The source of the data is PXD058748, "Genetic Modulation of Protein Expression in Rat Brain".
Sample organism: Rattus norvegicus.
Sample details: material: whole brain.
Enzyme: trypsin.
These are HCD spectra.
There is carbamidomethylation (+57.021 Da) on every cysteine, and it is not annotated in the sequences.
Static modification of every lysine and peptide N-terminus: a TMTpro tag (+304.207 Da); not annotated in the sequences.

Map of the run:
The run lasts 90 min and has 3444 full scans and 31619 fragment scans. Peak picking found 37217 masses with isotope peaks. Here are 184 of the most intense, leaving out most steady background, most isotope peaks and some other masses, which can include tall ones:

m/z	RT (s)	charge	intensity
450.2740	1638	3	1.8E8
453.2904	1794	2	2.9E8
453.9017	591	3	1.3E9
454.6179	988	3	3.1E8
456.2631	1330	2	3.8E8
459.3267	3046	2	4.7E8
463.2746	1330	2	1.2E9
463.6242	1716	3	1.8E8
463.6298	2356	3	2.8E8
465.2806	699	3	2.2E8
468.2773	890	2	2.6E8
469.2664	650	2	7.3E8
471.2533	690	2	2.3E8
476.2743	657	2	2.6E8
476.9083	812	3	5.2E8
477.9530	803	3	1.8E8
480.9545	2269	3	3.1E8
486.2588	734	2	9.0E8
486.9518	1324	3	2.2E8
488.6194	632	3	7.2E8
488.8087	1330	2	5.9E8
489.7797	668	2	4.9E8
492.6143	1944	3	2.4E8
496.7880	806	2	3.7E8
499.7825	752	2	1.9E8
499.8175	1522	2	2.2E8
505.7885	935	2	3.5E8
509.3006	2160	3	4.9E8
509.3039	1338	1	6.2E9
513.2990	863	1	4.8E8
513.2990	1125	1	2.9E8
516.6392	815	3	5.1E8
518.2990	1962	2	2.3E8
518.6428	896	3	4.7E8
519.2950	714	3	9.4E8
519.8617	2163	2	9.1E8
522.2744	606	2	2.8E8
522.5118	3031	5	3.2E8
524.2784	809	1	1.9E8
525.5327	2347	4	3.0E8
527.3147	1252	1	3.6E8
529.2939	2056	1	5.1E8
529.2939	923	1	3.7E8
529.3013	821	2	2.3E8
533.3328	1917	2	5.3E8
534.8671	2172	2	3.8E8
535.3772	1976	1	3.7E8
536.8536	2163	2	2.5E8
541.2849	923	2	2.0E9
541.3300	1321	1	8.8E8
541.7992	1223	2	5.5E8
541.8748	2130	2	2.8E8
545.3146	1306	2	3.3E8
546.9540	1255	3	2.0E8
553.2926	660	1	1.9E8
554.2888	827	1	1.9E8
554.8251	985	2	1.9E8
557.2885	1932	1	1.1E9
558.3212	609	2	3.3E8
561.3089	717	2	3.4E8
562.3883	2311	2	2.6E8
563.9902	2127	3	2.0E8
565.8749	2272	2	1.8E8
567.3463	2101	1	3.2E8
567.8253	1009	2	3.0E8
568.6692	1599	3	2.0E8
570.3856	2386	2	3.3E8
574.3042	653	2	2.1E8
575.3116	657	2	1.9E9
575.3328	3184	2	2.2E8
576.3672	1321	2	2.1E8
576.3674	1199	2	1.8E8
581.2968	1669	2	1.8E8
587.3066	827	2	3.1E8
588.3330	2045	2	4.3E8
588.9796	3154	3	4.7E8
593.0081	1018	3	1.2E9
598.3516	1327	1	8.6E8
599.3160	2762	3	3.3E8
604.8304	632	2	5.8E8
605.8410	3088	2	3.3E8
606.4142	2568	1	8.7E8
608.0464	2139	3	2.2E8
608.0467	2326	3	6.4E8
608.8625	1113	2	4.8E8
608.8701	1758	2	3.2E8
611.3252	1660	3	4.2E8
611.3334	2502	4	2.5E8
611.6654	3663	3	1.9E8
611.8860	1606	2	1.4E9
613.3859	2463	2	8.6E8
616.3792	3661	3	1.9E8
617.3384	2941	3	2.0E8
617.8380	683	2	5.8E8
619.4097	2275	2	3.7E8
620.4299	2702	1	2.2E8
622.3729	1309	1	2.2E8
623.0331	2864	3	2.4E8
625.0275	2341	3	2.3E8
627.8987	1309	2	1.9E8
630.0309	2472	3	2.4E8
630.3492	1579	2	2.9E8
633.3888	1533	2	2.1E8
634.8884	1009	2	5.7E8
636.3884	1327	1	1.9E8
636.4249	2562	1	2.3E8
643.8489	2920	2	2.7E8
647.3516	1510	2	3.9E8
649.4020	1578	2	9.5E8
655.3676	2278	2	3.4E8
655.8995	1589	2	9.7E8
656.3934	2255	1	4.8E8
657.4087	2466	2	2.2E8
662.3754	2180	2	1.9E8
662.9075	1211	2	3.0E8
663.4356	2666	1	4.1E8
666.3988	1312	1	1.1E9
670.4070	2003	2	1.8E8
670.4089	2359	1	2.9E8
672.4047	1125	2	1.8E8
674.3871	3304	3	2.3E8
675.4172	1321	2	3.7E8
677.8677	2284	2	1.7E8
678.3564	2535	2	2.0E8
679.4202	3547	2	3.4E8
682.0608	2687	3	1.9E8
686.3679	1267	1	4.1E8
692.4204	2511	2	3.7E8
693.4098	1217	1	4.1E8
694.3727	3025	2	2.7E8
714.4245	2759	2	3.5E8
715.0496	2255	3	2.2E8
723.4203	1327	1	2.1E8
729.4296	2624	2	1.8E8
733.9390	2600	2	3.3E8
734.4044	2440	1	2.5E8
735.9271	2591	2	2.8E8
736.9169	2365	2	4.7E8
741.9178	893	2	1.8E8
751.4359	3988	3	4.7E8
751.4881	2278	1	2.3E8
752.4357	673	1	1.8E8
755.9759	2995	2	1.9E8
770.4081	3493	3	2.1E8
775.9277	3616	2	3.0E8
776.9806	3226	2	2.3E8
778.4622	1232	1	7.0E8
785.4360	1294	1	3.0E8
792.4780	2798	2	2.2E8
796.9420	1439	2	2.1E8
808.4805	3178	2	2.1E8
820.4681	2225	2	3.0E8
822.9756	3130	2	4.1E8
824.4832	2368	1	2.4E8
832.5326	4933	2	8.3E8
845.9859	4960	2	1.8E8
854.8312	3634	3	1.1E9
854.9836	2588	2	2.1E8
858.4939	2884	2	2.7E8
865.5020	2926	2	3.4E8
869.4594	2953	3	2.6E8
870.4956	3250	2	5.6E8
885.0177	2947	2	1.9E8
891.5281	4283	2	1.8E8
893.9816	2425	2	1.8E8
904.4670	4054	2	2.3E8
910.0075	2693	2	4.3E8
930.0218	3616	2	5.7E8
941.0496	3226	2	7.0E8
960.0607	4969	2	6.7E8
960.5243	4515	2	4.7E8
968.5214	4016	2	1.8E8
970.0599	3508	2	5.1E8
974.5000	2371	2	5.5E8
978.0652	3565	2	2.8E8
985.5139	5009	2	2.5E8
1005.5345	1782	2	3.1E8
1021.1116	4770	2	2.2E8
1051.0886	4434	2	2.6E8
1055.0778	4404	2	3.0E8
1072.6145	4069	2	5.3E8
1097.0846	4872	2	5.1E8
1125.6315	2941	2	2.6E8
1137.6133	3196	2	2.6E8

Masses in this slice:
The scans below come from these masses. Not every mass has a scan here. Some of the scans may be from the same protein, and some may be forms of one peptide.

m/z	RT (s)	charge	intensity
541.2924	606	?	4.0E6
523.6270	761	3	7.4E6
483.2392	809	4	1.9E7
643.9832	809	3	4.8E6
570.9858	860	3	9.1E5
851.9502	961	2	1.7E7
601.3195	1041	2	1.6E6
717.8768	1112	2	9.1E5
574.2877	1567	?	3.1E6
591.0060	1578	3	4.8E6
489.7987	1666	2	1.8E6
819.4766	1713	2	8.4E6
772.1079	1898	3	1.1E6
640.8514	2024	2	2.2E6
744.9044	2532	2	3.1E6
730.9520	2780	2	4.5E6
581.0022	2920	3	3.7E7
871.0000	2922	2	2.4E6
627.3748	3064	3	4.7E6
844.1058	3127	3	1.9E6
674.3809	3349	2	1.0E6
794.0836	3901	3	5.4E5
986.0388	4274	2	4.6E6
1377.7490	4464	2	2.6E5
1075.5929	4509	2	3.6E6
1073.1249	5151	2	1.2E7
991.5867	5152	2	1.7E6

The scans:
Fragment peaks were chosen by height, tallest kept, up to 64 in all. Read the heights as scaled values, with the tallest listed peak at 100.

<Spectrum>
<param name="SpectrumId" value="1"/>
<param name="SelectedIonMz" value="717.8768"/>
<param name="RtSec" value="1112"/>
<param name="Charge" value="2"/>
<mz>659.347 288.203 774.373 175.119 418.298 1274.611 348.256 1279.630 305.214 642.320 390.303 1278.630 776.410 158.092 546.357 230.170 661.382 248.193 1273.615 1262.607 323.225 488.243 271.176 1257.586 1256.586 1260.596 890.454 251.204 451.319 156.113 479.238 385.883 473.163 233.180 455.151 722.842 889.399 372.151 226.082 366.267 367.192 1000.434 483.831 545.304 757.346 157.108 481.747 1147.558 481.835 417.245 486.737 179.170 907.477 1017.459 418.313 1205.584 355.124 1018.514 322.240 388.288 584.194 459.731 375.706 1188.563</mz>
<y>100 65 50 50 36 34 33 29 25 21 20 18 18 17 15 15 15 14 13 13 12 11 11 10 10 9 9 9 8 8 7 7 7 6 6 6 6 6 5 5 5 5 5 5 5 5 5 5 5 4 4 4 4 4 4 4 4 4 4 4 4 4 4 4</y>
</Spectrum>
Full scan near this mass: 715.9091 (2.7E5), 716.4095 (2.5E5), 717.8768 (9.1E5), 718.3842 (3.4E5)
Peptide call: LQDDNQELR (confidence 0.99)
From: Coiled-coil domain containing 85C (Ccdc85c, A0A8I5YBH3)
Peak assignments: 157.11 [y1-H2O+] | 158.09 [y1-NH3+] | 175.12 [y1+] | 271.18 [y2-NH3+] | 288.20 [y2+] | 305.21 [whole tag] | 372.15 [int(NQE)] | 390.30 [a1+] | 417.25 [y3+] | 418.30 [b1+] | 473.16 [int(QDDN)] | 545.30 [y4+] | 546.36 [b2+] | 642.32 [y5-NH3+] | 659.35 [y5+] | 661.38 [b3+] | 757.35 [y6-NH3+] | 774.37 [y6+] | 776.41 [b4+] | 889.40 [y7+] | 890.45 [b5+] | 1000.43 [y8-NH3+] | 1017.46 [y8+] | 1018.51 [b6+] | 1147.56 [b7+]

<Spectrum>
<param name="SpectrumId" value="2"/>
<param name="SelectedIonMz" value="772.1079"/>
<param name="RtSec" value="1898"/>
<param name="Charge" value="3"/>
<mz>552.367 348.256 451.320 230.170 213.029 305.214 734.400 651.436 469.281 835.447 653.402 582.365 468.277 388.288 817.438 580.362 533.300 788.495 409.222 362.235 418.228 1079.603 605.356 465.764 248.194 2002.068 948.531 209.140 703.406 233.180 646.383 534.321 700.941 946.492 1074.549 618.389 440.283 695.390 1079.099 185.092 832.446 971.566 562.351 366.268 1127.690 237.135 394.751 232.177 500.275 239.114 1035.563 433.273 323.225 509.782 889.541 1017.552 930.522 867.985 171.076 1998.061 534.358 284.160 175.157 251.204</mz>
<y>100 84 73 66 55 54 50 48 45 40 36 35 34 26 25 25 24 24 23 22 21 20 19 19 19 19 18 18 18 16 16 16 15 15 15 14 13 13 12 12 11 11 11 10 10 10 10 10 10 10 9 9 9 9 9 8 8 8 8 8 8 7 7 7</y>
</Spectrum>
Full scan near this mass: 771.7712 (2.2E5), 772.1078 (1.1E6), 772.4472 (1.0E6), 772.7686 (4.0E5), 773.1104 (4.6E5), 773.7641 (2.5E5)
Peptide call: GGNLGENQIKDEK (confidence 0.99)
From: Non-muscle caldesmon (Cald1, Q62736)
Peak assignments: 305.21 [whole tag] | 362.24 [b1+] | 451.32 [y1+] | 533.30 [b3+] | 562.35 [y2-H2O+] | 580.36 [y2+] | 618.39 [a4+] | 646.38 [b4+] | 695.39 [y3+] | 703.41 [b5+] | 832.45 [b6+] | 867.99 [b11++] | 946.49 [b7+] | 948.53 [y11++] | 1074.55 [b8+] | 1127.69 [y4+]

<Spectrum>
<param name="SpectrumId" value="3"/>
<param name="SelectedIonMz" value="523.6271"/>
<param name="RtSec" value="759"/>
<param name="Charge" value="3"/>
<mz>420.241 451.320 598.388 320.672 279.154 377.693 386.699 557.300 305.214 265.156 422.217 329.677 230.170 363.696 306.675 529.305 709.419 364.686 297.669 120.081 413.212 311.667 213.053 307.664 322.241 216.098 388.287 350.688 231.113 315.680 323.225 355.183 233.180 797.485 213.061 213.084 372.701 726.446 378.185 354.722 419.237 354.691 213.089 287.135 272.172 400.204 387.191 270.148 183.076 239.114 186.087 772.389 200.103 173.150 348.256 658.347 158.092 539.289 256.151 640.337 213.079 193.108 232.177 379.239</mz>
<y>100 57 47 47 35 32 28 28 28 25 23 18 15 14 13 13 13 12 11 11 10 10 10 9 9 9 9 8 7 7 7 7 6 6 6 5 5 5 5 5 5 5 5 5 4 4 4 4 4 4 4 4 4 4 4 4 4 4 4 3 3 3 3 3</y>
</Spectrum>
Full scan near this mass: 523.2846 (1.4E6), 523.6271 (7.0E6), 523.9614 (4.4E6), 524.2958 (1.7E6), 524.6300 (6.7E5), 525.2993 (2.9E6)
Peptide call: DHTNAQFK (confidence 0.99)
From: NADH dehydrogenase [ubiquinone] iron-sulfur protein 3, mitochondrial (Ndufs3, D3ZG43)
Peak assignments: 120.08 [F immonium] | 158.09 [int(NA-CO)] | 186.09 [int(NA)] | 200.10 [int(AQ)] | 216.10 [int(TN)] | 239.11 [int(HT)] | 270.15 [b2-H2O++] | 279.15 [b2++] | 287.14 [int(TNA)] | 305.21 [whole tag] | 320.67 [b3-H2O++] | 329.68 [b3++] | 377.69 [b4-H2O++] | 378.19 [b4-NH3++] | 386.70 [b4++] | 413.21 [b5-H2O++] | 420.24 [b1+] | 422.22 [b5++] | 451.32 [y1+] | 529.31 [a2+] | 539.29 [b2-H2O+] | 557.30 [b2+] | 598.39 [y2+] | 640.34 [b3-H2O+] | 658.35 [b3+] | 709.42 [y3-NH3+] | 726.45 [y3+] | 772.39 [b4+] | 797.49 [y4+]

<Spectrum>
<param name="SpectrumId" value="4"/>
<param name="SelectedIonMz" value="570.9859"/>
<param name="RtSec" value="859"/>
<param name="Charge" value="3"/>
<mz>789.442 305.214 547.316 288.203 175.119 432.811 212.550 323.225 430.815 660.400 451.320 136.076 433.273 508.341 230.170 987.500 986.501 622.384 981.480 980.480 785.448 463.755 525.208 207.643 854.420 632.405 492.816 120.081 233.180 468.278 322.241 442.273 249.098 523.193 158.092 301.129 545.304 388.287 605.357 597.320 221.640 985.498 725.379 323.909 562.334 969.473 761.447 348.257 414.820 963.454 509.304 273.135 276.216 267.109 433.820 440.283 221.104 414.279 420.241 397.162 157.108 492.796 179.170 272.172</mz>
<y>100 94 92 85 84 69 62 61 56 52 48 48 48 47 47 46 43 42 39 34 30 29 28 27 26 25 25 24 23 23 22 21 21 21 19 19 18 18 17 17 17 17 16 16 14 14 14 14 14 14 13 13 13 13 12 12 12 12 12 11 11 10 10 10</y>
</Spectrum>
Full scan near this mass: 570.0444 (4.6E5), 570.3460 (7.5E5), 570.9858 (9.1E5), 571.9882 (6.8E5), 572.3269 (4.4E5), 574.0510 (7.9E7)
Peptide call: QNLEHYNGK (confidence 0.99)
From: Enhancer trap locus 4 (Etl4, A0A8I6GEH8)
Peak assignments: 136.08 [Y immonium] | 305.21 [whole tag] | 433.27 [b1+] | 451.32 [y1+] | 463.76 [b5++] | 508.34 [y2+] | 547.32 [b2+] | 605.36 [y3-NH3+] | 622.38 [y3+] | 632.41 [a3+] | 660.40 [b3+] | 761.45 [a4+] | 785.45 [y4+] | 789.44 [b4+]

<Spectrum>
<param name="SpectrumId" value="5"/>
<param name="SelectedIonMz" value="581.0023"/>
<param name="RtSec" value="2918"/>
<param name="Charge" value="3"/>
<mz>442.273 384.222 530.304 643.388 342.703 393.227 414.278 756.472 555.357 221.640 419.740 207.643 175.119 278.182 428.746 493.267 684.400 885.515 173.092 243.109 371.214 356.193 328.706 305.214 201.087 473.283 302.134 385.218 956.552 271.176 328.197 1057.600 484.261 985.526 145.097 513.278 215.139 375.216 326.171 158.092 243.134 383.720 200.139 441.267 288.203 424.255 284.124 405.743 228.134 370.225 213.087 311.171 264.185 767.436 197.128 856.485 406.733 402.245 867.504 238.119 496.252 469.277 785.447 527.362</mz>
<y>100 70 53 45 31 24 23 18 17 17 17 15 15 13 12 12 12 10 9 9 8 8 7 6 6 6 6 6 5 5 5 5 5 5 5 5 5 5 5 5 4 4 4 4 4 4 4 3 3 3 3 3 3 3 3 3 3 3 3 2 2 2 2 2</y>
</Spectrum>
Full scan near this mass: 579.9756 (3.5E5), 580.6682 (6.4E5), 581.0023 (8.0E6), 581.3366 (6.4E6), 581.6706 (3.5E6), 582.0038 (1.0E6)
Peptide call: HLETAEILGANIR (confidence 0.99)
From: Hydroxyacid-oxoacid transhydrogenase, mitochondrial (Adhfe1, Q4QQW3)
Peak assignments: 145.10 [int(TA-CO)] | 158.09 [y1-NH3+] | 173.09 [int(TA)] | 175.12 [y1+] | 200.14 [int(NI-CO)] | 201.09 [int(AE)] | 215.14 [int(LE-CO)] | 221.64 [b1++] | 228.13 [int(NI)] | 243.11 [int(GAN)] | 243.13 [int(LE)] | 271.18 [y2-NH3+] | 278.18 [b2++] | 284.12 [int(ETA-H2O)] | 288.20 [y2+] | 302.13 [int(ETA)] | 305.21 [whole tag] | 342.70 [b3++] | 356.19 [int(LGAN)] | 370.23 [y7-NH3++] | 384.22 [b4-H2O++] | 385.22 [y3-NH3+] | 393.23 [b4++] | 402.25 [y3+] | 414.28 [a1+] | 419.74 [b5-H2O++] | 428.75 [b5++] | 442.27 [b1+] | 473.28 [y4+] | 484.26 [b6-H2O++] | 493.27 [b6++] | 513.28 [y5-NH3+] | 527.36 [a2+] | 530.30 [y5+] | 555.36 [b2+] | 643.39 [y6+] | 684.40 [b3+] | 756.47 [y7+] | 767.44 [b4-H2O+] | 785.45 [b4+] | 856.49 [b5+] | 867.50 [y8-H2O+] | 885.52 [y8+] | 956.55 [y9+] | 985.53 [b6+] | 1057.60 [y10+]

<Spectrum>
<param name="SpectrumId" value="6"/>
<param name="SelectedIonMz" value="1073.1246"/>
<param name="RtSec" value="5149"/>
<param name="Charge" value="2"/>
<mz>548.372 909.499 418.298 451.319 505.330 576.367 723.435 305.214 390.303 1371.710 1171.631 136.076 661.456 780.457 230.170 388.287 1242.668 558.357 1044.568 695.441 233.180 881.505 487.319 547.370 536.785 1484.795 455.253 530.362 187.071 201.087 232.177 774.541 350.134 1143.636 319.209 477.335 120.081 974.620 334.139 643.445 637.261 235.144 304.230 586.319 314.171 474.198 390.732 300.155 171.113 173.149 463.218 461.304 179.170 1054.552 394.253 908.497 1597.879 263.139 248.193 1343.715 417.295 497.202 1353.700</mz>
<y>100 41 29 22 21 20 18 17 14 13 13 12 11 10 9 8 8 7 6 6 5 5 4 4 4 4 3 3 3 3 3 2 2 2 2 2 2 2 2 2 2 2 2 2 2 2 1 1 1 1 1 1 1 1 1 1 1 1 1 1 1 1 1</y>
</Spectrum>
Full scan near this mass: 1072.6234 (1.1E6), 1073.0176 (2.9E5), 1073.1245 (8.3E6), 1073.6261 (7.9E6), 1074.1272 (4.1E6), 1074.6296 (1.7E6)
Peptide call: LSAFGEYVAEILPK (confidence 0.99)
From: NADH dehydrogenase [ubiquinone] iron-sulfur protein 3, mitochondrial (Ndufs3, D3ZG43)
Peak assignments: 120.08 [F immonium] | 136.08 [Y immonium] | 171.11 [int(VA)] | 187.07 [int(GE)] | 201.09 [int(AE)] | 235.14 [int(YV-CO)] | 263.14 [int(YV)] | 300.16 [int(VAE)] | 305.21 [whole tag] | 314.17 [int(AEI)] | 334.14 [int(FGE)] | 350.13 [int(GEY)] | 390.30 [a1+] | 418.30 [b1+] | 451.32 [y1+] | 463.22 [int(EYVA)] | 477.34 [a2+] | 487.32 [b2-H2O+] | 497.20 [int(FGEY)] | 505.33 [b2+] | 530.36 [y2-H2O+] | 548.37 [y2+] | 558.36 [b3-H2O+] | 576.37 [b3+] | 643.45 [y3-H2O+] | 661.46 [y3+] | 695.44 [a4+] | 723.44 [b4+] | 774.54 [y4+] | 780.46 [b5+] | 881.51 [a6+] | 909.50 [b6+] | 974.62 [y6+] | 1054.55 [b7-H2O+] | 1143.64 [a8+] | 1171.63 [b8+] | 1242.67 [b9+] | 1343.72 [a10+] | 1353.70 [b10-H2O+] | 1371.71 [b10+] | 1484.80 [b11+] | 1597.88 [b12+]

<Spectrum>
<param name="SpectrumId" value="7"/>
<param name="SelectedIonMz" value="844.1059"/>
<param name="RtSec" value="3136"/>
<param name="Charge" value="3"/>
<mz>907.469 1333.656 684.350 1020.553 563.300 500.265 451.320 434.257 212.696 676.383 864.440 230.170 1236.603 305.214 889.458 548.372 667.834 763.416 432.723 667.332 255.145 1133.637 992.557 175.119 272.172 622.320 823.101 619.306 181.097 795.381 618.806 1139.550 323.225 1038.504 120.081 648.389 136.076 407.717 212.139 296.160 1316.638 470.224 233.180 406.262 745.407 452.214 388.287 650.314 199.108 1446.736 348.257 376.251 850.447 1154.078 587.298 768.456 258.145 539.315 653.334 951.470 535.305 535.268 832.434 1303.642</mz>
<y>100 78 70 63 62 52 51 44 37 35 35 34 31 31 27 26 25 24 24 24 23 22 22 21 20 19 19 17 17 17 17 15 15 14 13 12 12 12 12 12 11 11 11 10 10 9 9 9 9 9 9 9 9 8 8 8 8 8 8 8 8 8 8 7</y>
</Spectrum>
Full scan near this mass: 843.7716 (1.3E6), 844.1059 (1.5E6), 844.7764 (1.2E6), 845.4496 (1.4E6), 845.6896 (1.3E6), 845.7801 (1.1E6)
Peptide call: EELSSGLLPPTSSPM(+15.99)PSPMPR (confidence 0.90)
From: Microtubule-associated protein (Map4, A0A8I5ZRQ1)
Peak assignments: 175.12 [y1+] | 181.10 [int(PT-H2O)] | 199.11 [int(PT)] | 255.15 [y2-NH3+] | 258.15 [int(SGL)] | 272.17 [y2+] | 296.16 [int(PPT)] | 305.21 [whole tag] | 406.26 [a1+] | 434.26 [b1+] | 470.22 [int(PPTSS)] | 500.27 [y4+] | 535.31 [a2+] | 563.30 [b2+] | 587.30 [y5+] | 648.39 [a3+] | 676.38 [b3+] | 684.35 [y6+] | 745.41 [b4-H2O+] | 763.42 [b4+] | 832.43 [b5-H2O+] | 850.45 [b5+] | 864.44 [y8-CH4SO+] | 889.46 [b6-H2O+] | 907.47 [b6+] | 951.47 [y9-CH4SO+] | 992.56 [a7+] | 1020.55 [b7+] | 1038.50 [y10-CH4SO+] | 1133.64 [b8+] | 1139.55 [y11-CH4SO+] | 1236.60 [y12-CH4SO+] | 1333.66 [y13-CH4SO+] | 1446.74 [y14-CH4SO+]

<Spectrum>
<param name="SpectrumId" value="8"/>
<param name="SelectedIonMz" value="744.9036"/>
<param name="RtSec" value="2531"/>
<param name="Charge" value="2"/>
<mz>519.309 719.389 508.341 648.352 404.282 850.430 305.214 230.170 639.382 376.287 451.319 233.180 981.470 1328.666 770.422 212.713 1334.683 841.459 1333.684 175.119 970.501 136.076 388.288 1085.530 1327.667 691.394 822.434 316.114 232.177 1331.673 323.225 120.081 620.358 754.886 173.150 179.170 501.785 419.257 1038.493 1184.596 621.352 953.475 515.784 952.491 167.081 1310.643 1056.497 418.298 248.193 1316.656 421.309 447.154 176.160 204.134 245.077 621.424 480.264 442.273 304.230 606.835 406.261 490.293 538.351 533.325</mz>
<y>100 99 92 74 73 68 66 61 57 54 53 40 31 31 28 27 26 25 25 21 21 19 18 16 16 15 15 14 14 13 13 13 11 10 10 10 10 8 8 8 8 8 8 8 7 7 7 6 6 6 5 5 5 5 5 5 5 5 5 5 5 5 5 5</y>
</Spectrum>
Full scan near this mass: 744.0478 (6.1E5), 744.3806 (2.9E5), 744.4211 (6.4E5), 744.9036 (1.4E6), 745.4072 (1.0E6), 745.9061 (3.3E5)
Peptide call: VDEAMMGK (confidence 0.99)
From: Spectrin repeat containing nuclear envelope protein 1 (Syne1, A0ABK0LEP2)
Peak assignments: 245.08 [int(DE)] | 305.21 [whole tag] | 316.11 [int(DEA)] | 376.29 [a1+] | 404.28 [b1+] | 447.15 [int(DEAM)] | 451.32 [y1+] | 508.34 [y2+] | 519.31 [b2+] | 620.36 [a3+] | 639.38 [y3+] | 648.35 [b3+] | 691.39 [a4+] | 719.39 [b4+] | 770.42 [y4+] | 822.43 [a5+] | 841.46 [y5+] | 850.43 [b5+] | 952.49 [y6-H2O+] | 953.48 [y6-NH3+] | 970.50 [y6+] | 981.47 [b6+] | 1038.49 [b7+] | 1085.53 [y7+]

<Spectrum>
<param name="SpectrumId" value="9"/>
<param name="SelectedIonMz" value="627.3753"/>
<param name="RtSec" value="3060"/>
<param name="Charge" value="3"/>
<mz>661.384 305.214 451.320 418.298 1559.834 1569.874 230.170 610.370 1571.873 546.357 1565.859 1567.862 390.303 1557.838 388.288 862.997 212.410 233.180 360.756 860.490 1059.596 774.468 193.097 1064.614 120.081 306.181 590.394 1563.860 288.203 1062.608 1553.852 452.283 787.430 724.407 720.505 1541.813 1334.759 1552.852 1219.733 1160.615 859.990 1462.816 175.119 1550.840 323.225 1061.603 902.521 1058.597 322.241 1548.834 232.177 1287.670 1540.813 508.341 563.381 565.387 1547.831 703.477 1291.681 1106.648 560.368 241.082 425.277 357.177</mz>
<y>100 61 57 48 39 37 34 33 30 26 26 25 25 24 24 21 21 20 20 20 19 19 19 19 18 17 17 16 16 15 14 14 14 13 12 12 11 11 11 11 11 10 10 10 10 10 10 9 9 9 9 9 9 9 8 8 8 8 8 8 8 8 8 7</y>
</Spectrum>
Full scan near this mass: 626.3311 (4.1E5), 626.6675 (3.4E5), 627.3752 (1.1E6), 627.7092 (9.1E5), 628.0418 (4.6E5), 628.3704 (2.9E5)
Peptide call: LQDIQEEIRK (confidence 0.99)
From: Spectrin repeat containing nuclear envelope protein 1 (Syne1, A0ABK0LEP2)
Peak assignments: 305.21 [whole tag] | 357.18 [int(QDI)] | 360.76 [y3++] | 390.30 [a1+] | 418.30 [b1+] | 425.28 [y4++] | 451.32 [y1+] | 546.36 [b2+] | 590.39 [y2-NH3+] | 610.37 [y7++] | 661.38 [b3+] | 703.48 [y3-NH3+] | 720.51 [y3+] | 774.47 [b4+] | 902.52 [b5+] | 1106.65 [y6+] | 1160.62 [b7+] | 1219.73 [y7+] | 1334.76 [y8+] | 1462.82 [y9+]

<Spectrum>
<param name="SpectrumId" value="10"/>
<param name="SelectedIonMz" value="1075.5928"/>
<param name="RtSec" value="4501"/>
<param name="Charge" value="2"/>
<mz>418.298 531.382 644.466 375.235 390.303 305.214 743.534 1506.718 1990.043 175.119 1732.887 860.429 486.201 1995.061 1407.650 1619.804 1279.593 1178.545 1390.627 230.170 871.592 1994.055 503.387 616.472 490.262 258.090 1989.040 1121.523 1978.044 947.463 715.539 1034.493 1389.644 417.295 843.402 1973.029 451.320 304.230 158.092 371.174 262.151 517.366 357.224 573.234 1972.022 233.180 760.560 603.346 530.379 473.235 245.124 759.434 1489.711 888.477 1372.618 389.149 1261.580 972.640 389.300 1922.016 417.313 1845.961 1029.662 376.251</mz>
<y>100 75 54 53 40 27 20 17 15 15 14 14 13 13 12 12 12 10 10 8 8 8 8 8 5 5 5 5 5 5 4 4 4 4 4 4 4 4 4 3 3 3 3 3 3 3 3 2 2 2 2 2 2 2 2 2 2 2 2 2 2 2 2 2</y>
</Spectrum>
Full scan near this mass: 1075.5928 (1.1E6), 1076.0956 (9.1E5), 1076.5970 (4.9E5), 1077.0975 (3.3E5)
Peptide call: LLLVQTGSSSPCLDLSR (confidence 0.99)
From: 4'-phosphopantetheine phosphatase (Pank4, G3V7T3)
Peak assignments: 158.09 [y1-NH3+] | 175.12 [y1+] | 245.12 [y2-NH3+] | 258.09 [int(PC)] | 262.15 [y2+] | 305.21 [whole tag] | 357.22 [y3-H2O+] | 371.17 [int(PCL)] | 375.24 [y3+] | 389.15 [int(CLD)] | 390.30 [a1+] | 418.30 [b1+] | 473.24 [y4-NH3+] | 486.20 [int(PCLD)] | 490.26 [y4+] | 503.39 [a2+] | 531.38 [b2+] | 603.35 [y5+] | 616.47 [a3+] | 644.47 [b3+] | 715.54 [a4+] | 743.53 [b4+] | 843.40 [y7-NH3+] | 860.43 [y7+] | 871.59 [b5+] | 947.46 [y8+] | 972.64 [b6+] | 1029.66 [b7+] | 1034.49 [y9+] | 1121.52 [y10+] | 1178.55 [y11+] | 1261.58 [y12-H2O+] | 1279.59 [y12+] | 1389.64 [y13-H2O+] | 1390.63 [y13-NH3+] | 1407.65 [y13+] | 1506.72 [y14+] | 1619.80 [y15+] | 1732.89 [y16+]

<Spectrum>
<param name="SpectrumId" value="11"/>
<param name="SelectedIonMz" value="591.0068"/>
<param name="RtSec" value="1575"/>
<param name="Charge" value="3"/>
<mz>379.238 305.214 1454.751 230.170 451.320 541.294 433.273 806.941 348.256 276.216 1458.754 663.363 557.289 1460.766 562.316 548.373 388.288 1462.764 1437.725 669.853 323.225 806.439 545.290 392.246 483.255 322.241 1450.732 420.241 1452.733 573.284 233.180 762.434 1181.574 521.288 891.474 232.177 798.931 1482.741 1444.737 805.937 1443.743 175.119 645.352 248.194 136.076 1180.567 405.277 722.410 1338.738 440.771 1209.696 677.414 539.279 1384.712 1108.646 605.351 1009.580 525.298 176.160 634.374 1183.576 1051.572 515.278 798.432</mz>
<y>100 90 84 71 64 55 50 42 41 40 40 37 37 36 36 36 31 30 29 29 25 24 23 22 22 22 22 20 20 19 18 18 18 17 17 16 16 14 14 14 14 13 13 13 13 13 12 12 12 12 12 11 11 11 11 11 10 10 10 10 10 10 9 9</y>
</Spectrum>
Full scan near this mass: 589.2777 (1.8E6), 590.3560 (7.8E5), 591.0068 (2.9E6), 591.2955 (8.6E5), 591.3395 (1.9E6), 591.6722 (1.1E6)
Peptide call: QETVECLRK (confidence 0.99)
From: Calcium/calmodulin-dependent protein kinase type II subunit gamma (Camk2g, P11730)
Peak assignments: 305.21 [whole tag] | 405.28 [a1+] | 433.27 [b1+] | 440.77 [y4++] | 451.32 [y1+] | 545.29 [b2-NH3+] | 562.32 [b2+] | 605.35 [y7++] | 645.35 [b3-H2O+] | 663.36 [b3+] | 762.43 [b4+] | 891.47 [b5+] | 1009.58 [y5+] | 1108.65 [y6+] | 1209.70 [y7+] | 1338.74 [y8+]

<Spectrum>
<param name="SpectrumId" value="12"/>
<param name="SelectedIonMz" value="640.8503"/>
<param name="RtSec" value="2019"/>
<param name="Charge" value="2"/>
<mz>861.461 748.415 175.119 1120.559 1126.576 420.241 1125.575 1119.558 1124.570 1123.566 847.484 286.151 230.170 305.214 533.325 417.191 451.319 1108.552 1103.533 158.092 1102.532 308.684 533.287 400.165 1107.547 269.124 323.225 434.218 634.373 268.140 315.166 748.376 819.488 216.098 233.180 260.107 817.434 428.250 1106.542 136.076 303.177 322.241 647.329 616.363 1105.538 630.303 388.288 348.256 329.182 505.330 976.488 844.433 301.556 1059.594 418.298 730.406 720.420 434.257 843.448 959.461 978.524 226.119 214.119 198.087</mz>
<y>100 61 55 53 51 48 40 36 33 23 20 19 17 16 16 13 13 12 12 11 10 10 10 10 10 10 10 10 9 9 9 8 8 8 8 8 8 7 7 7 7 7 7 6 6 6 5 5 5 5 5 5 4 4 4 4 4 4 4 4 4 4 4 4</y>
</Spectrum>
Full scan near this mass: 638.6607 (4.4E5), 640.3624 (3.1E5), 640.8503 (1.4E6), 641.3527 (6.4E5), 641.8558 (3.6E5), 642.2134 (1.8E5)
Peptide call: DITNVMQR (confidence 0.99)
From: Spectrin repeat containing nuclear envelope protein 1 (Syne1, A0ABK0LEP2)
Peak assignments: 158.09 [y1-NH3+] | 175.12 [y1+] | 198.09 [int(TN-H2O)] | 214.12 [int(NV)] | 216.10 [int(TN)] | 260.11 [int(MQ)] | 286.15 [y2-NH3+] | 303.18 [y2+] | 305.21 [whole tag] | 315.17 [int(TNV)] | 329.18 [int(ITN)] | 417.19 [y3-NH3+] | 420.24 [b1+] | 428.25 [int(ITNV)] | 434.22 [y3+] | 505.33 [a2+] | 533.29 [y4+] | 533.33 [b2+] | 616.36 [b3-H2O+] | 630.30 [y5-NH3+] | 634.37 [b3+] | 647.33 [y5+] | 720.42 [a4+] | 730.41 [b4-H2O+] | 748.38 [y6+] | 748.42 [b4+] | 819.49 [a5+] | 843.45 [y7-H2O+] | 844.43 [y7-NH3+] | 847.48 [b5+] | 861.46 [y7+] | 978.52 [b6+]

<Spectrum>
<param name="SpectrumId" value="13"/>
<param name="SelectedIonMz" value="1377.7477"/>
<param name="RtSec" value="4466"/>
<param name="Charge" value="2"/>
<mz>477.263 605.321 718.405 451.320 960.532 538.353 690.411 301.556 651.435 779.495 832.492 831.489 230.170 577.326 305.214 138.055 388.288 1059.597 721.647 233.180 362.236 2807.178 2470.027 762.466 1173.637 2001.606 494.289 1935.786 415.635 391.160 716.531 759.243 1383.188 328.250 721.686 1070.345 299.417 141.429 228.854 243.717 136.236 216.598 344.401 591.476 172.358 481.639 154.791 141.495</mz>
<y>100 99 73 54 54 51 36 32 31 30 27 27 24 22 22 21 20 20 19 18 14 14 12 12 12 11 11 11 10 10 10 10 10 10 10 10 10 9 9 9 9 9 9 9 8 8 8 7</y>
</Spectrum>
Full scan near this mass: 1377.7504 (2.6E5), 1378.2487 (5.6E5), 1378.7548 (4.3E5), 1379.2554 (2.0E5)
Peptide call: GDQILEVNGQNFENIQLSK (confidence 0.99)
From: Rap guanine nucleotide exchange factor 2 (Rapgef2, F1M386)
Peak assignments: 305.21 [whole tag] | 362.24 [b1+] | 391.16 [int(NFE)] | 451.32 [y1+] | 477.26 [b2+] | 538.35 [y2+] | 577.33 [a3+] | 605.32 [b3+] | 651.44 [y3+] | 690.41 [a4+] | 718.41 [b4+] | 762.47 [y4-NH3+] | 779.50 [y4+] | 831.49 [b5+] | 832.49 [b5+ iso1] | 960.53 [b6+] | 1059.60 [b7+] | 1173.64 [b8+]

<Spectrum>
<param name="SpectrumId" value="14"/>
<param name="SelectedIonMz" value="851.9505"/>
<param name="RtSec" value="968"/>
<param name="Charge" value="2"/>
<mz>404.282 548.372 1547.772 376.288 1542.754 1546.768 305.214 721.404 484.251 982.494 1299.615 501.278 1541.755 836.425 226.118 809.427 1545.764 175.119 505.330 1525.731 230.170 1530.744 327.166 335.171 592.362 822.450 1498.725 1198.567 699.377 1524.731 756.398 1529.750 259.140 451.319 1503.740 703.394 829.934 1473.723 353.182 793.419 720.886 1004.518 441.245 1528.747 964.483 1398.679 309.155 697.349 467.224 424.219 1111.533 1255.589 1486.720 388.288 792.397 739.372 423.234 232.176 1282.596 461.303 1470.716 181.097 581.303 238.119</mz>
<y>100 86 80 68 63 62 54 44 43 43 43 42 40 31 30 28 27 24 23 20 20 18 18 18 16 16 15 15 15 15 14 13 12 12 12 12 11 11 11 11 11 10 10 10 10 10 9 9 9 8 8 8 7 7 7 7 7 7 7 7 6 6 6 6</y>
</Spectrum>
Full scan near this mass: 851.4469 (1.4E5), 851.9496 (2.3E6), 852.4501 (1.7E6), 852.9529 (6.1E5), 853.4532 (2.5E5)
Peptide call: VTSEEPGPTPQTR (confidence 0.98)
From: Enhancer trap locus 4 (Etl4, A0A8I6GEH8)
Peak assignments: 175.12 [y1+] | 226.12 [int(PQ)] | 259.14 [y2-NH3+] | 305.21 [whole tag] | 309.16 [int(TPQ-H2O)] | 327.17 [int(TPQ)] | 353.18 [int(PGPT)] | 376.29 [a1+] | 404.28 [b1+] | 424.22 [int(PTPQ)] | 484.25 [y4-NH3+] | 501.28 [y4+] | 505.33 [b2+] | 592.36 [b3+] | 699.38 [y6+] | 703.39 [b4-H2O+] | 721.40 [b4+] | 739.37 [y7-NH3+] | 756.40 [y7+] | 836.43 [y8-NH3+] | 964.48 [y9-H2O+] | 982.49 [y9+] | 1004.52 [b7+] | 1111.53 [y10+] | 1198.57 [y11+] | 1282.60 [y12-NH3+] | 1299.62 [y12+]

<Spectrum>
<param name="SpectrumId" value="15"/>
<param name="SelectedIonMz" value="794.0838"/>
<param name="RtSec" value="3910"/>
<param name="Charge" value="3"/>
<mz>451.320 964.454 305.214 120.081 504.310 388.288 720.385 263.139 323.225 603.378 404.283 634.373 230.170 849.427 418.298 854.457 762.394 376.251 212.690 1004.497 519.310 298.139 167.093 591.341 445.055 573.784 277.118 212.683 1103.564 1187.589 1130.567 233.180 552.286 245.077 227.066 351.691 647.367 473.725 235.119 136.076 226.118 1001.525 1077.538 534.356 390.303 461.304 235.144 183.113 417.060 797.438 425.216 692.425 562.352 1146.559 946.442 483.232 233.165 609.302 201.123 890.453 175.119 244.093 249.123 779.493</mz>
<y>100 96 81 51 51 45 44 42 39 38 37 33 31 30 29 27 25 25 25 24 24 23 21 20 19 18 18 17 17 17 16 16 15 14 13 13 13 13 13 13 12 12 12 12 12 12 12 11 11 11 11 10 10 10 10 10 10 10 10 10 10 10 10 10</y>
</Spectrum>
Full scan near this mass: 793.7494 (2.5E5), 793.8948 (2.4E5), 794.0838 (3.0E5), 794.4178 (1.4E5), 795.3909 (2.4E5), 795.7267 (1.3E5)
Peptide call: AQSEEDLSALFEASM(+15.99)K (confidence 0.90)
From: Hydroxyacid-oxoacid transhydrogenase, mitochondrial (Adhfe1, Q4QQW3)
Peak assignments: 120.08 [F immonium] | 305.21 [whole tag] | 376.25 [b1+] | 451.32 [y1+] | 504.31 [b2+] | 534.36 [y2-CH4SO+] | 591.34 [b3+] | 692.43 [y4-CH4SO+] | 720.39 [b4+] | 849.43 [b5+] | 946.44 [b6-H2O+] | 964.45 [b6+] | 1077.54 [b7+] | 1146.56 [b8-H2O+]

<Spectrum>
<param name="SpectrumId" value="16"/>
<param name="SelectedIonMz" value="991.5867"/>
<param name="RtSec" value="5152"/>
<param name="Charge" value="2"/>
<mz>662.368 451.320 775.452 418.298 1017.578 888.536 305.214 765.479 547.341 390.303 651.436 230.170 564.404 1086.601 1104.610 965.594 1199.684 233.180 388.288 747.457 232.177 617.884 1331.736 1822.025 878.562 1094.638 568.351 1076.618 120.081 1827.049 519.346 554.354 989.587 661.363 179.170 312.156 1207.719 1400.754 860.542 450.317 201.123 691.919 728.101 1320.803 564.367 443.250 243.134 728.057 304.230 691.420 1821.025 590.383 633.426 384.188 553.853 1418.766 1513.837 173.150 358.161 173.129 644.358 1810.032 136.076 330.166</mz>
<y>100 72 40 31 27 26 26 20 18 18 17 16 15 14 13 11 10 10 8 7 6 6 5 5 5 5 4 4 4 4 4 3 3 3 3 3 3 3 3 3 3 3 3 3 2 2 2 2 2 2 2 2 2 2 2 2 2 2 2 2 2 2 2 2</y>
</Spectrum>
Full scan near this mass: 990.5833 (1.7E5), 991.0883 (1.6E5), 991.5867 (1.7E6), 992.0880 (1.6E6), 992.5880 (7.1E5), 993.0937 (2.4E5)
Peptide call: LEDILESINSIK (confidence 0.99)
From: Transmembrane emp24 domain-containing protein 5 (Tmed5, Q6AXN3)
Peak assignments: 173.13 [int(SI-CO)] | 201.12 [int(SI)] | 243.13 [int(LE)] | 305.21 [whole tag] | 312.16 [int(LES-H2O)] | 330.17 [int(LES)] | 358.16 [int(EDI)] | 390.30 [a1+] | 418.30 [b1+] | 443.25 [int(ILES)] | 451.32 [y1+] | 519.35 [a2+] | 547.34 [b2+] | 564.40 [y2+] | 633.43 [y3-H2O+] | 644.36 [b3-H2O+] | 651.44 [y3+] | 662.37 [b3+] | 747.46 [a4+] | 765.48 [y4+] | 775.45 [b4+] | 860.54 [a5+] | 878.56 [y5+] | 888.54 [b5+] | 965.59 [y6+] | 989.59 [a6+] | 1017.58 [b6+] | 1076.62 [y7-H2O+] | 1086.60 [b7-H2O+] | 1094.64 [y7+] | 1104.61 [b7+] | 1199.68 [b8-H2O+] | 1207.72 [y8+] | 1320.80 [y9+] | 1331.74 [b9+] | 1400.75 [b10-H2O+] | 1418.77 [b10+] | 1513.84 [b11-H2O+]

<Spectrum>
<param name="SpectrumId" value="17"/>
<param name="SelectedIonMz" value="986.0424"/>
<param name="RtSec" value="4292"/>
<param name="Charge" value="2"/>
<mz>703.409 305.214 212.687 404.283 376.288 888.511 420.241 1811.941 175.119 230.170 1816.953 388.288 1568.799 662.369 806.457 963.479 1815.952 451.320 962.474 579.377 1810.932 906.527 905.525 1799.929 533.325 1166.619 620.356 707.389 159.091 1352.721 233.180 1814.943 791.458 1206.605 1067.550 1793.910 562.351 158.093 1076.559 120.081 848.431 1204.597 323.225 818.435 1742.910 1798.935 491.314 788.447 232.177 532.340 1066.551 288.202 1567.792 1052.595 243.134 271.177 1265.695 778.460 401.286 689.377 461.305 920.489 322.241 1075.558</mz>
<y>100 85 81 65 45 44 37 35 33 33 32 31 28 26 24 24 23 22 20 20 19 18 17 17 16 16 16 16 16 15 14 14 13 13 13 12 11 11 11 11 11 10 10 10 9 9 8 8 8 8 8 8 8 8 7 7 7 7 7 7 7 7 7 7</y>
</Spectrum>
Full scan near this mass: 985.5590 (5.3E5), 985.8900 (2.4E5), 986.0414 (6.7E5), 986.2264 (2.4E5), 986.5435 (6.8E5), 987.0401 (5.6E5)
Peptide call: VSESVVFTDTNSILR (confidence 0.99)
From: Bifunctional glutamate/proline--tRNA ligase (Eprs1, A0A8I6GJ92)
Peak assignments: 120.08 [F immonium] | 158.09 [y1-NH3+] | 175.12 [y1+] | 271.18 [y2-NH3+] | 288.20 [y2+] | 305.21 [whole tag] | 376.29 [a1+] | 401.29 [y3+] | 404.28 [b1+] | 491.31 [b2+] | 620.36 [b3+] | 689.38 [b4-H2O+] | 703.41 [y6+] | 707.39 [b4+] | 778.46 [a5+] | 788.45 [b5-H2O+] | 806.46 [b5+] | 818.44 [y7+] | 905.53 [b6+] | 906.53 [b6+ iso1] | 1052.60 [b7+] | 1066.55 [y9+] | 1567.79 [y14+]

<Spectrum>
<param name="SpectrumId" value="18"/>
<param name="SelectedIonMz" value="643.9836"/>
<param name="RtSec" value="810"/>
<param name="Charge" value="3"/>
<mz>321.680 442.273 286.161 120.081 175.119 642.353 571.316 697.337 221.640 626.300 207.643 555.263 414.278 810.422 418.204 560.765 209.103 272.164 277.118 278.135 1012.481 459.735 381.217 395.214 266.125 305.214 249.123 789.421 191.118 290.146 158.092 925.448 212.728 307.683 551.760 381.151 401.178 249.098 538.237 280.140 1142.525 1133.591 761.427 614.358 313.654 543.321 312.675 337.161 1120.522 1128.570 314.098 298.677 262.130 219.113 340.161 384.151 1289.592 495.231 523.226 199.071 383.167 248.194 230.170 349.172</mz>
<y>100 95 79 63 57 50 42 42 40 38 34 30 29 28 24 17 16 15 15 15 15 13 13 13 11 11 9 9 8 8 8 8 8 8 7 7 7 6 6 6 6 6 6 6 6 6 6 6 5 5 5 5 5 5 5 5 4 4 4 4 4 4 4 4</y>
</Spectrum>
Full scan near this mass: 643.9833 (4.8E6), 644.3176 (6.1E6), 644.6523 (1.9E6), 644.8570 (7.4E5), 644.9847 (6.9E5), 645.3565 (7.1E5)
Peptide call: HEAFESDLAAHQDR (confidence 0.99)
From: Alpha-actinin-1 (Actn1, Q9Z1P2) (or a close relative)
Peak assignments: 120.08 [F immonium] | 158.09 [y1-NH3+] | 175.12 [y1+] | 191.12 [int(AF-CO)] | 209.10 [int(AH)] | 219.11 [int(AF)] | 221.64 [b1++] | 249.12 [int(FE-CO)] | 266.13 [int(HQ)] | 277.12 [int(FE)] | 278.14 [y4++] | 280.14 [int(AAH)] | 286.16 [b2++] | 290.15 [y2+] | 305.21 [whole tag] | 312.68 [b3-H2O++] | 313.65 [y5++] | 321.68 [b3++] | 337.16 [int(AHQ)] | 349.17 [y6++] | 381.15 [int(HQD)] | 395.21 [b4++] | 401.18 [y3-NH3+] | 414.28 [a1+] | 418.20 [y3+] | 442.27 [b1+] | 459.74 [b5++] | 538.24 [y4-NH3+] | 543.32 [a2+] | 551.76 [b7-H2O++] | 555.26 [y4+] | 560.77 [b7++] | 571.32 [b2+] | 614.36 [a3+] | 626.30 [y5+] | 642.35 [b3+] | 697.34 [y6+] | 761.43 [a4+] | 789.42 [b4+] | 810.42 [y7+] | 925.45 [y8+] | 1012.48 [y9+] | 1120.52 [b7+]

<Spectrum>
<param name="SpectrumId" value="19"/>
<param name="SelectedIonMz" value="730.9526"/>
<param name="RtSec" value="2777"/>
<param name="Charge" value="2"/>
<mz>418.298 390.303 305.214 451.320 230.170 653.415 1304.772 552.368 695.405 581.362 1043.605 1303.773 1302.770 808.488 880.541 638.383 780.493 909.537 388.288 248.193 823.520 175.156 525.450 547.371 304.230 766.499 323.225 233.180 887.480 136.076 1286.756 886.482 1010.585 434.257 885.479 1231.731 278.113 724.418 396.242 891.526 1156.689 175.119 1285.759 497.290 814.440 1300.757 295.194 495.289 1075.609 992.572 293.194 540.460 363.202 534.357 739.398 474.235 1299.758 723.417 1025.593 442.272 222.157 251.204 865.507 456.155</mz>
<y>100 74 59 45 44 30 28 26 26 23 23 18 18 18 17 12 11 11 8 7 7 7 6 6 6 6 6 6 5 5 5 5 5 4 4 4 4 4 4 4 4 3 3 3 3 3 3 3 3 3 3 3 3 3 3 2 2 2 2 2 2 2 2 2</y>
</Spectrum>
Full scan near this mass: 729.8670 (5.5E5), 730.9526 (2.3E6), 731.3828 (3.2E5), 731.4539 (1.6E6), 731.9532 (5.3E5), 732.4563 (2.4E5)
Peptide call: IYGGLTTK (confidence 0.99)
From: Programmed cell death 6-interacting protein (Pdcd6ip, Q9QZA2)
Peak assignments: 136.08 [Y immonium] | 278.11 [int(YGG)] | 305.21 [whole tag] | 390.30 [a1+] | 418.30 [b1+] | 451.32 [y1+] | 534.36 [y2-H2O+] | 552.37 [y2+] | 581.36 [b2+] | 638.38 [b3+] | 653.42 [y3+] | 695.41 [b4+] | 766.50 [y4+] | 780.49 [a5+] | 808.49 [b5+] | 823.52 [y5+] | 880.54 [y6+] | 891.53 [b6-H2O+] | 909.54 [b6+] | 992.57 [b7-H2O+] | 1010.59 [b7+] | 1025.59 [y7-H2O+] | 1043.61 [y7+]

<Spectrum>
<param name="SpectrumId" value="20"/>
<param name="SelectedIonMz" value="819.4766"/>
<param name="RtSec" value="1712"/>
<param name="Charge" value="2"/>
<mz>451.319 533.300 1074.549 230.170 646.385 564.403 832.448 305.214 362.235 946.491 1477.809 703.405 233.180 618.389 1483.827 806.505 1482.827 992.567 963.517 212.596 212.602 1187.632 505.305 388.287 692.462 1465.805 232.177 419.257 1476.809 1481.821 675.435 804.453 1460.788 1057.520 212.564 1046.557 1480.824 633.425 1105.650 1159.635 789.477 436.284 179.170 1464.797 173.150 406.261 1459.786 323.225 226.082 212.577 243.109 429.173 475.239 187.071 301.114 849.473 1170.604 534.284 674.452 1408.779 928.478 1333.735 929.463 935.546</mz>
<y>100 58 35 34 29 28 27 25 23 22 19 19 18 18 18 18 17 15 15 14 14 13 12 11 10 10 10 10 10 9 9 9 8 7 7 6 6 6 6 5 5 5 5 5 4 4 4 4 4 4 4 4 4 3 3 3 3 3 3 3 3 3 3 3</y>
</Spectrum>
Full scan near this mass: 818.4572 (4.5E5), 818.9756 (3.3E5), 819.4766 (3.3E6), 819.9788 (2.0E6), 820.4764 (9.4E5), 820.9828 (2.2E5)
Against scan 2, this peptide measures about 676.36 Da lighter. The peaks in common include scan 2's b1+, b3+, b4+, b5+, b6+, b7+, b8+ and y1+.
Peptide call: GGNLGENQIK (confidence 0.99)
From: Non-muscle caldesmon (Cald1, Q62736)
Peak assignments: 187.07 [int(GE)] | 243.11 [int(NQ)] | 301.11 [int(GEN)] | 305.21 [whole tag] | 362.24 [b1+] | 419.26 [b2+] | 429.17 [int(GENQ)] | 451.32 [y1+] | 505.31 [a3+] | 533.30 [b3+] | 564.40 [y2+] | 618.39 [a4+] | 646.39 [b4+] | 674.45 [y3-H2O+] | 675.44 [y3-NH3+] | 692.46 [y3+] | 703.41 [b5+] | 789.48 [y4-NH3+] | 804.45 [a6+] | 806.51 [y4+] | 832.45 [b6+] | 928.48 [b7-H2O+] | 929.46 [b7-NH3+] | 935.55 [y5+] | 946.49 [b7+] | 992.57 [y6+] | 1046.56 [a8+] | 1057.52 [b8-NH3+] | 1074.55 [b8+] | 1105.65 [y7+] | 1159.64 [a9+] | 1170.60 [b9-NH3+] | 1187.63 [b9+]

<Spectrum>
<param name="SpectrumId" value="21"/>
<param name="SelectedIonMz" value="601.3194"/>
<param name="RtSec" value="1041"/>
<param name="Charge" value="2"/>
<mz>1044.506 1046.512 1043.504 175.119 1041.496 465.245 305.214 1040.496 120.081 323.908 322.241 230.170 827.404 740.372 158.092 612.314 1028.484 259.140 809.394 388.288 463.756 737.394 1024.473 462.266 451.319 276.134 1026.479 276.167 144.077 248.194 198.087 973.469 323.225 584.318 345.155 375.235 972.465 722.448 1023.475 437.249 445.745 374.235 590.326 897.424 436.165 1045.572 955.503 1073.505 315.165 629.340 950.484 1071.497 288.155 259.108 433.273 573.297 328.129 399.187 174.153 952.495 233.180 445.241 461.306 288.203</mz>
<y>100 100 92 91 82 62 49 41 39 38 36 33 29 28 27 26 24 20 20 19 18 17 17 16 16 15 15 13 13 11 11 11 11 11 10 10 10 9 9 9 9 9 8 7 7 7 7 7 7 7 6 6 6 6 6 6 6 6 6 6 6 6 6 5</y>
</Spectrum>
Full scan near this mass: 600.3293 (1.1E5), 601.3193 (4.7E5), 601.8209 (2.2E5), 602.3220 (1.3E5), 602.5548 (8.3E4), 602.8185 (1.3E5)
Peptide call: CFQSVTR (confidence 0.99)
From: 4'-phosphopantetheine phosphatase (Pank4, G3V7T3)
Peak assignments: 120.08 [F immonium] | 158.09 [y1-NH3+] | 175.12 [y1+] | 259.14 [y2-NH3+] | 276.17 [y2+] | 288.16 [int(SVT)] | 305.21 [whole tag] | 315.17 [int(QSV)] | 375.24 [y3+] | 437.25 [a1+] | 445.24 [y4-NH3+] | 462.27 [y4+] | 465.25 [b1+] | 573.30 [y5-NH3+] | 584.32 [a2+] | 590.33 [y5+] | 612.31 [b2+] | 737.39 [y6+] | 740.37 [b3+] | 809.39 [b4-H2O+] | 827.40 [b4+]

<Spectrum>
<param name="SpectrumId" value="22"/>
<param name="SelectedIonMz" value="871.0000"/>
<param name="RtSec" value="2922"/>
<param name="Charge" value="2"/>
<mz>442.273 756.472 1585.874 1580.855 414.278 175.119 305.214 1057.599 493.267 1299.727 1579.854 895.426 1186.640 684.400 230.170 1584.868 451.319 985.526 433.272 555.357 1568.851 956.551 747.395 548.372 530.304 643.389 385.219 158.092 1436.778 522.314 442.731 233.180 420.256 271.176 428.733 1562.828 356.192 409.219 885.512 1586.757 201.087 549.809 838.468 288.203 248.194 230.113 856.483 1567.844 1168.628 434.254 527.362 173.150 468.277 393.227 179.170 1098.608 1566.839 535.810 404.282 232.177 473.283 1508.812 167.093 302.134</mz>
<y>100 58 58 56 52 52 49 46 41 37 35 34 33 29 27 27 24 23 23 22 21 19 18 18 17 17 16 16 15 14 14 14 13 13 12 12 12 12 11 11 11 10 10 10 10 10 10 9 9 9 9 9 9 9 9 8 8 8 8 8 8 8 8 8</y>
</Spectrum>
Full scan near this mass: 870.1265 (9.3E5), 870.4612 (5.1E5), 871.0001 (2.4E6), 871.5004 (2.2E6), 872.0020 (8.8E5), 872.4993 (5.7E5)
The same neutral mass as scan 5, in a different charge state and at about the same time. Recurring here: that scan's y2+, y4+, y5+, y6+, y7+, y8+, y9+ and y10+.
Peptide call: HLETAEILGANIR (confidence 0.99)
From: Hydroxyacid-oxoacid transhydrogenase, mitochondrial (Adhfe1, Q4QQW3)
Peak assignments: 158.09 [y1-NH3+] | 175.12 [y1+] | 201.09 [int(AE)] | 271.18 [y2-NH3+] | 288.20 [y2+] | 302.13 [int(ETA)] | 305.21 [whole tag] | 356.19 [int(LGAN)] | 385.22 [y3-NH3+] | 414.28 [a1+] | 434.25 [y8-H2O++] | 442.27 [b1+] | 473.28 [y4+] | 493.27 [b6++] | 527.36 [a2+] | 530.30 [y5+] | 549.81 [b7++] | 555.36 [b2+] | 643.39 [y6+] | 684.40 [b3+] | 756.47 [y7+] | 838.47 [b5-H2O+] | 856.48 [b5+] | 885.51 [y8+] | 956.55 [y9+] | 985.53 [b6+] | 1057.60 [y10+] | 1098.61 [b7+] | 1168.63 [y11-H2O+] | 1186.64 [y11+] | 1299.73 [y12+] | 1436.78 [b11-NH3+]

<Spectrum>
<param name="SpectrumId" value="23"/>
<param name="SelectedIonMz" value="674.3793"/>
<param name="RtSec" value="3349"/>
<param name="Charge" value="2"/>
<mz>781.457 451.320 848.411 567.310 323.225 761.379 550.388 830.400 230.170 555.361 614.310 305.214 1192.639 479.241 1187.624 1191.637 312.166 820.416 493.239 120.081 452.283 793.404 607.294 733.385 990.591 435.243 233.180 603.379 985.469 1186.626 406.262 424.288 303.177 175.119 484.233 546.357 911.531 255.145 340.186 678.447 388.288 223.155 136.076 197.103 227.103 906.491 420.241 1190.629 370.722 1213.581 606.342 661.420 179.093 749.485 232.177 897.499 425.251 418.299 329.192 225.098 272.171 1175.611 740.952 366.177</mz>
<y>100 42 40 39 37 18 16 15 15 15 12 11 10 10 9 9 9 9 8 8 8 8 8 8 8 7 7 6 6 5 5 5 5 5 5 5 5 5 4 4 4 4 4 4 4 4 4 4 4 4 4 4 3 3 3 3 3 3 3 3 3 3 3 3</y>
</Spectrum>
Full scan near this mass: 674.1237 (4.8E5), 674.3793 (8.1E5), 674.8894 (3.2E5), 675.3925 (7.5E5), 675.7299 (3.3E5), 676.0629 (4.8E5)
Peptide call: FDPEIIGPR (confidence 0.90)
From: Copper-transporting ATPase 2 (Atp7b, Q64535)
Peak assignments: 120.08 [F immonium] | 175.12 [y1+] | 255.15 [y2-NH3+] | 272.17 [y2+] | 305.21 [whole tag] | 312.17 [y3-NH3+] | 329.19 [y3+] | 340.19 [int(PEI)] | 424.29 [a1+] | 425.25 [y4-NH3+] | 452.28 [b1+] | 555.36 [y5+] | 567.31 [b2+] | 781.46 [y7+] | 793.40 [b4+] | 906.49 [b5+]

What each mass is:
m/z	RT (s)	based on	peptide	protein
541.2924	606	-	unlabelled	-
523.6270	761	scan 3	DHTNAQFK	Ndufs3
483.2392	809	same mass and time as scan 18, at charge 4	HEAFESDLAAHQDR	Actn1 (or a close relative)
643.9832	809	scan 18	HEAFESDLAAHQDR	Actn1 (or a close relative)
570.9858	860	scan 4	QNLEHYNGK	Etl4
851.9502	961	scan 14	VTSEEPGPTPQTR	Etl4
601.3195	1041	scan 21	CFQSVTR	Pank4
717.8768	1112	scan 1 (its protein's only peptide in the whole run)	LQDDNQELR	Ccdc85c (rests on one peptide)
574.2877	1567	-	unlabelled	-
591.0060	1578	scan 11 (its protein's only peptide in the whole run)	QETVECLRK	Camk2g (rests on one peptide)
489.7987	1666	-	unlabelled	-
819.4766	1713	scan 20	GGNLGENQIK	Cald1
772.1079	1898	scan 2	GGNLGENQIKDEK	Cald1
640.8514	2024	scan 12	DITNVMQR	Syne1
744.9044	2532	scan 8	VDEAMMGK	Syne1
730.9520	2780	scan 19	IYGGLTTK	Pdcd6ip
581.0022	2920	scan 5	HLETAEILGANIR	Adhfe1
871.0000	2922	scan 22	HLETAEILGANIR	Adhfe1
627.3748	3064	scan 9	LQDIQEEIRK	Syne1
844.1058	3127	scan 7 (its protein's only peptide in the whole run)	EELSSGLLPPTSSPM(+15.99)PSPMPR	Map4 (rests on one peptide)
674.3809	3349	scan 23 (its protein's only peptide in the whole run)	FDPEIIGPR	Atp7b (rests on one peptide)
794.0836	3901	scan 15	AQSEEDLSALFEASM(+15.99)K	Adhfe1
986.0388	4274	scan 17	VSESVVFTDTNSILR	Eprs1
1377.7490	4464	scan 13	GDQILEVNGQNFENIQLSK	Rapgef2
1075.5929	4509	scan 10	LLLVQTGSSSPCLDLSR	Pank4
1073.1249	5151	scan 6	LSAFGEYVAEILPK	Ndufs3
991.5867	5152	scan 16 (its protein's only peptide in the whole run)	LEDILESINSIK	Tmed5 (rests on one peptide)

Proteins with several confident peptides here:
- Scans 2 and 20: 2 peptides of Non-muscle caldesmon (Cald1, Q62736). These scans cover residues 193-205 of its 531 residues.
- Scans 3 and 6: 2 peptides of NADH dehydrogenase [ubiquinone] iron-sulfur protein 3, mitochondrial (Ndufs3, D3ZG43). These scans cover residues 139-152 and 183-190 of its 345 residues.
- Scans 4 and 14: 2 peptides of Enhancer trap locus 4 (Etl4, A0A8I6GEH8). These scans cover residues 1031-1039 and 1137-1149 of its 1992 residues.
- Scans 5, 15 and 22: 2 peptides of Hydroxyacid-oxoacid transhydrogenase, mitochondrial (Adhfe1, Q4QQW3). These scans cover residues 380-392 and 450-465 of its 467 residues.
- Scans 8, 9 and 12: 3 peptides of Spectrin repeat containing nuclear envelope protein 1 (Syne1, A0ABK0LEP2). These scans cover residues 13-20, 3726-3733 and 4905-4914 of its 8820 residues.
- Scans 10 and 21: 2 peptides of 4'-phosphopantetheine phosphatase (Pank4, G3V7T3). These scans cover residues 537-543 and 688-704 of its 773 residues.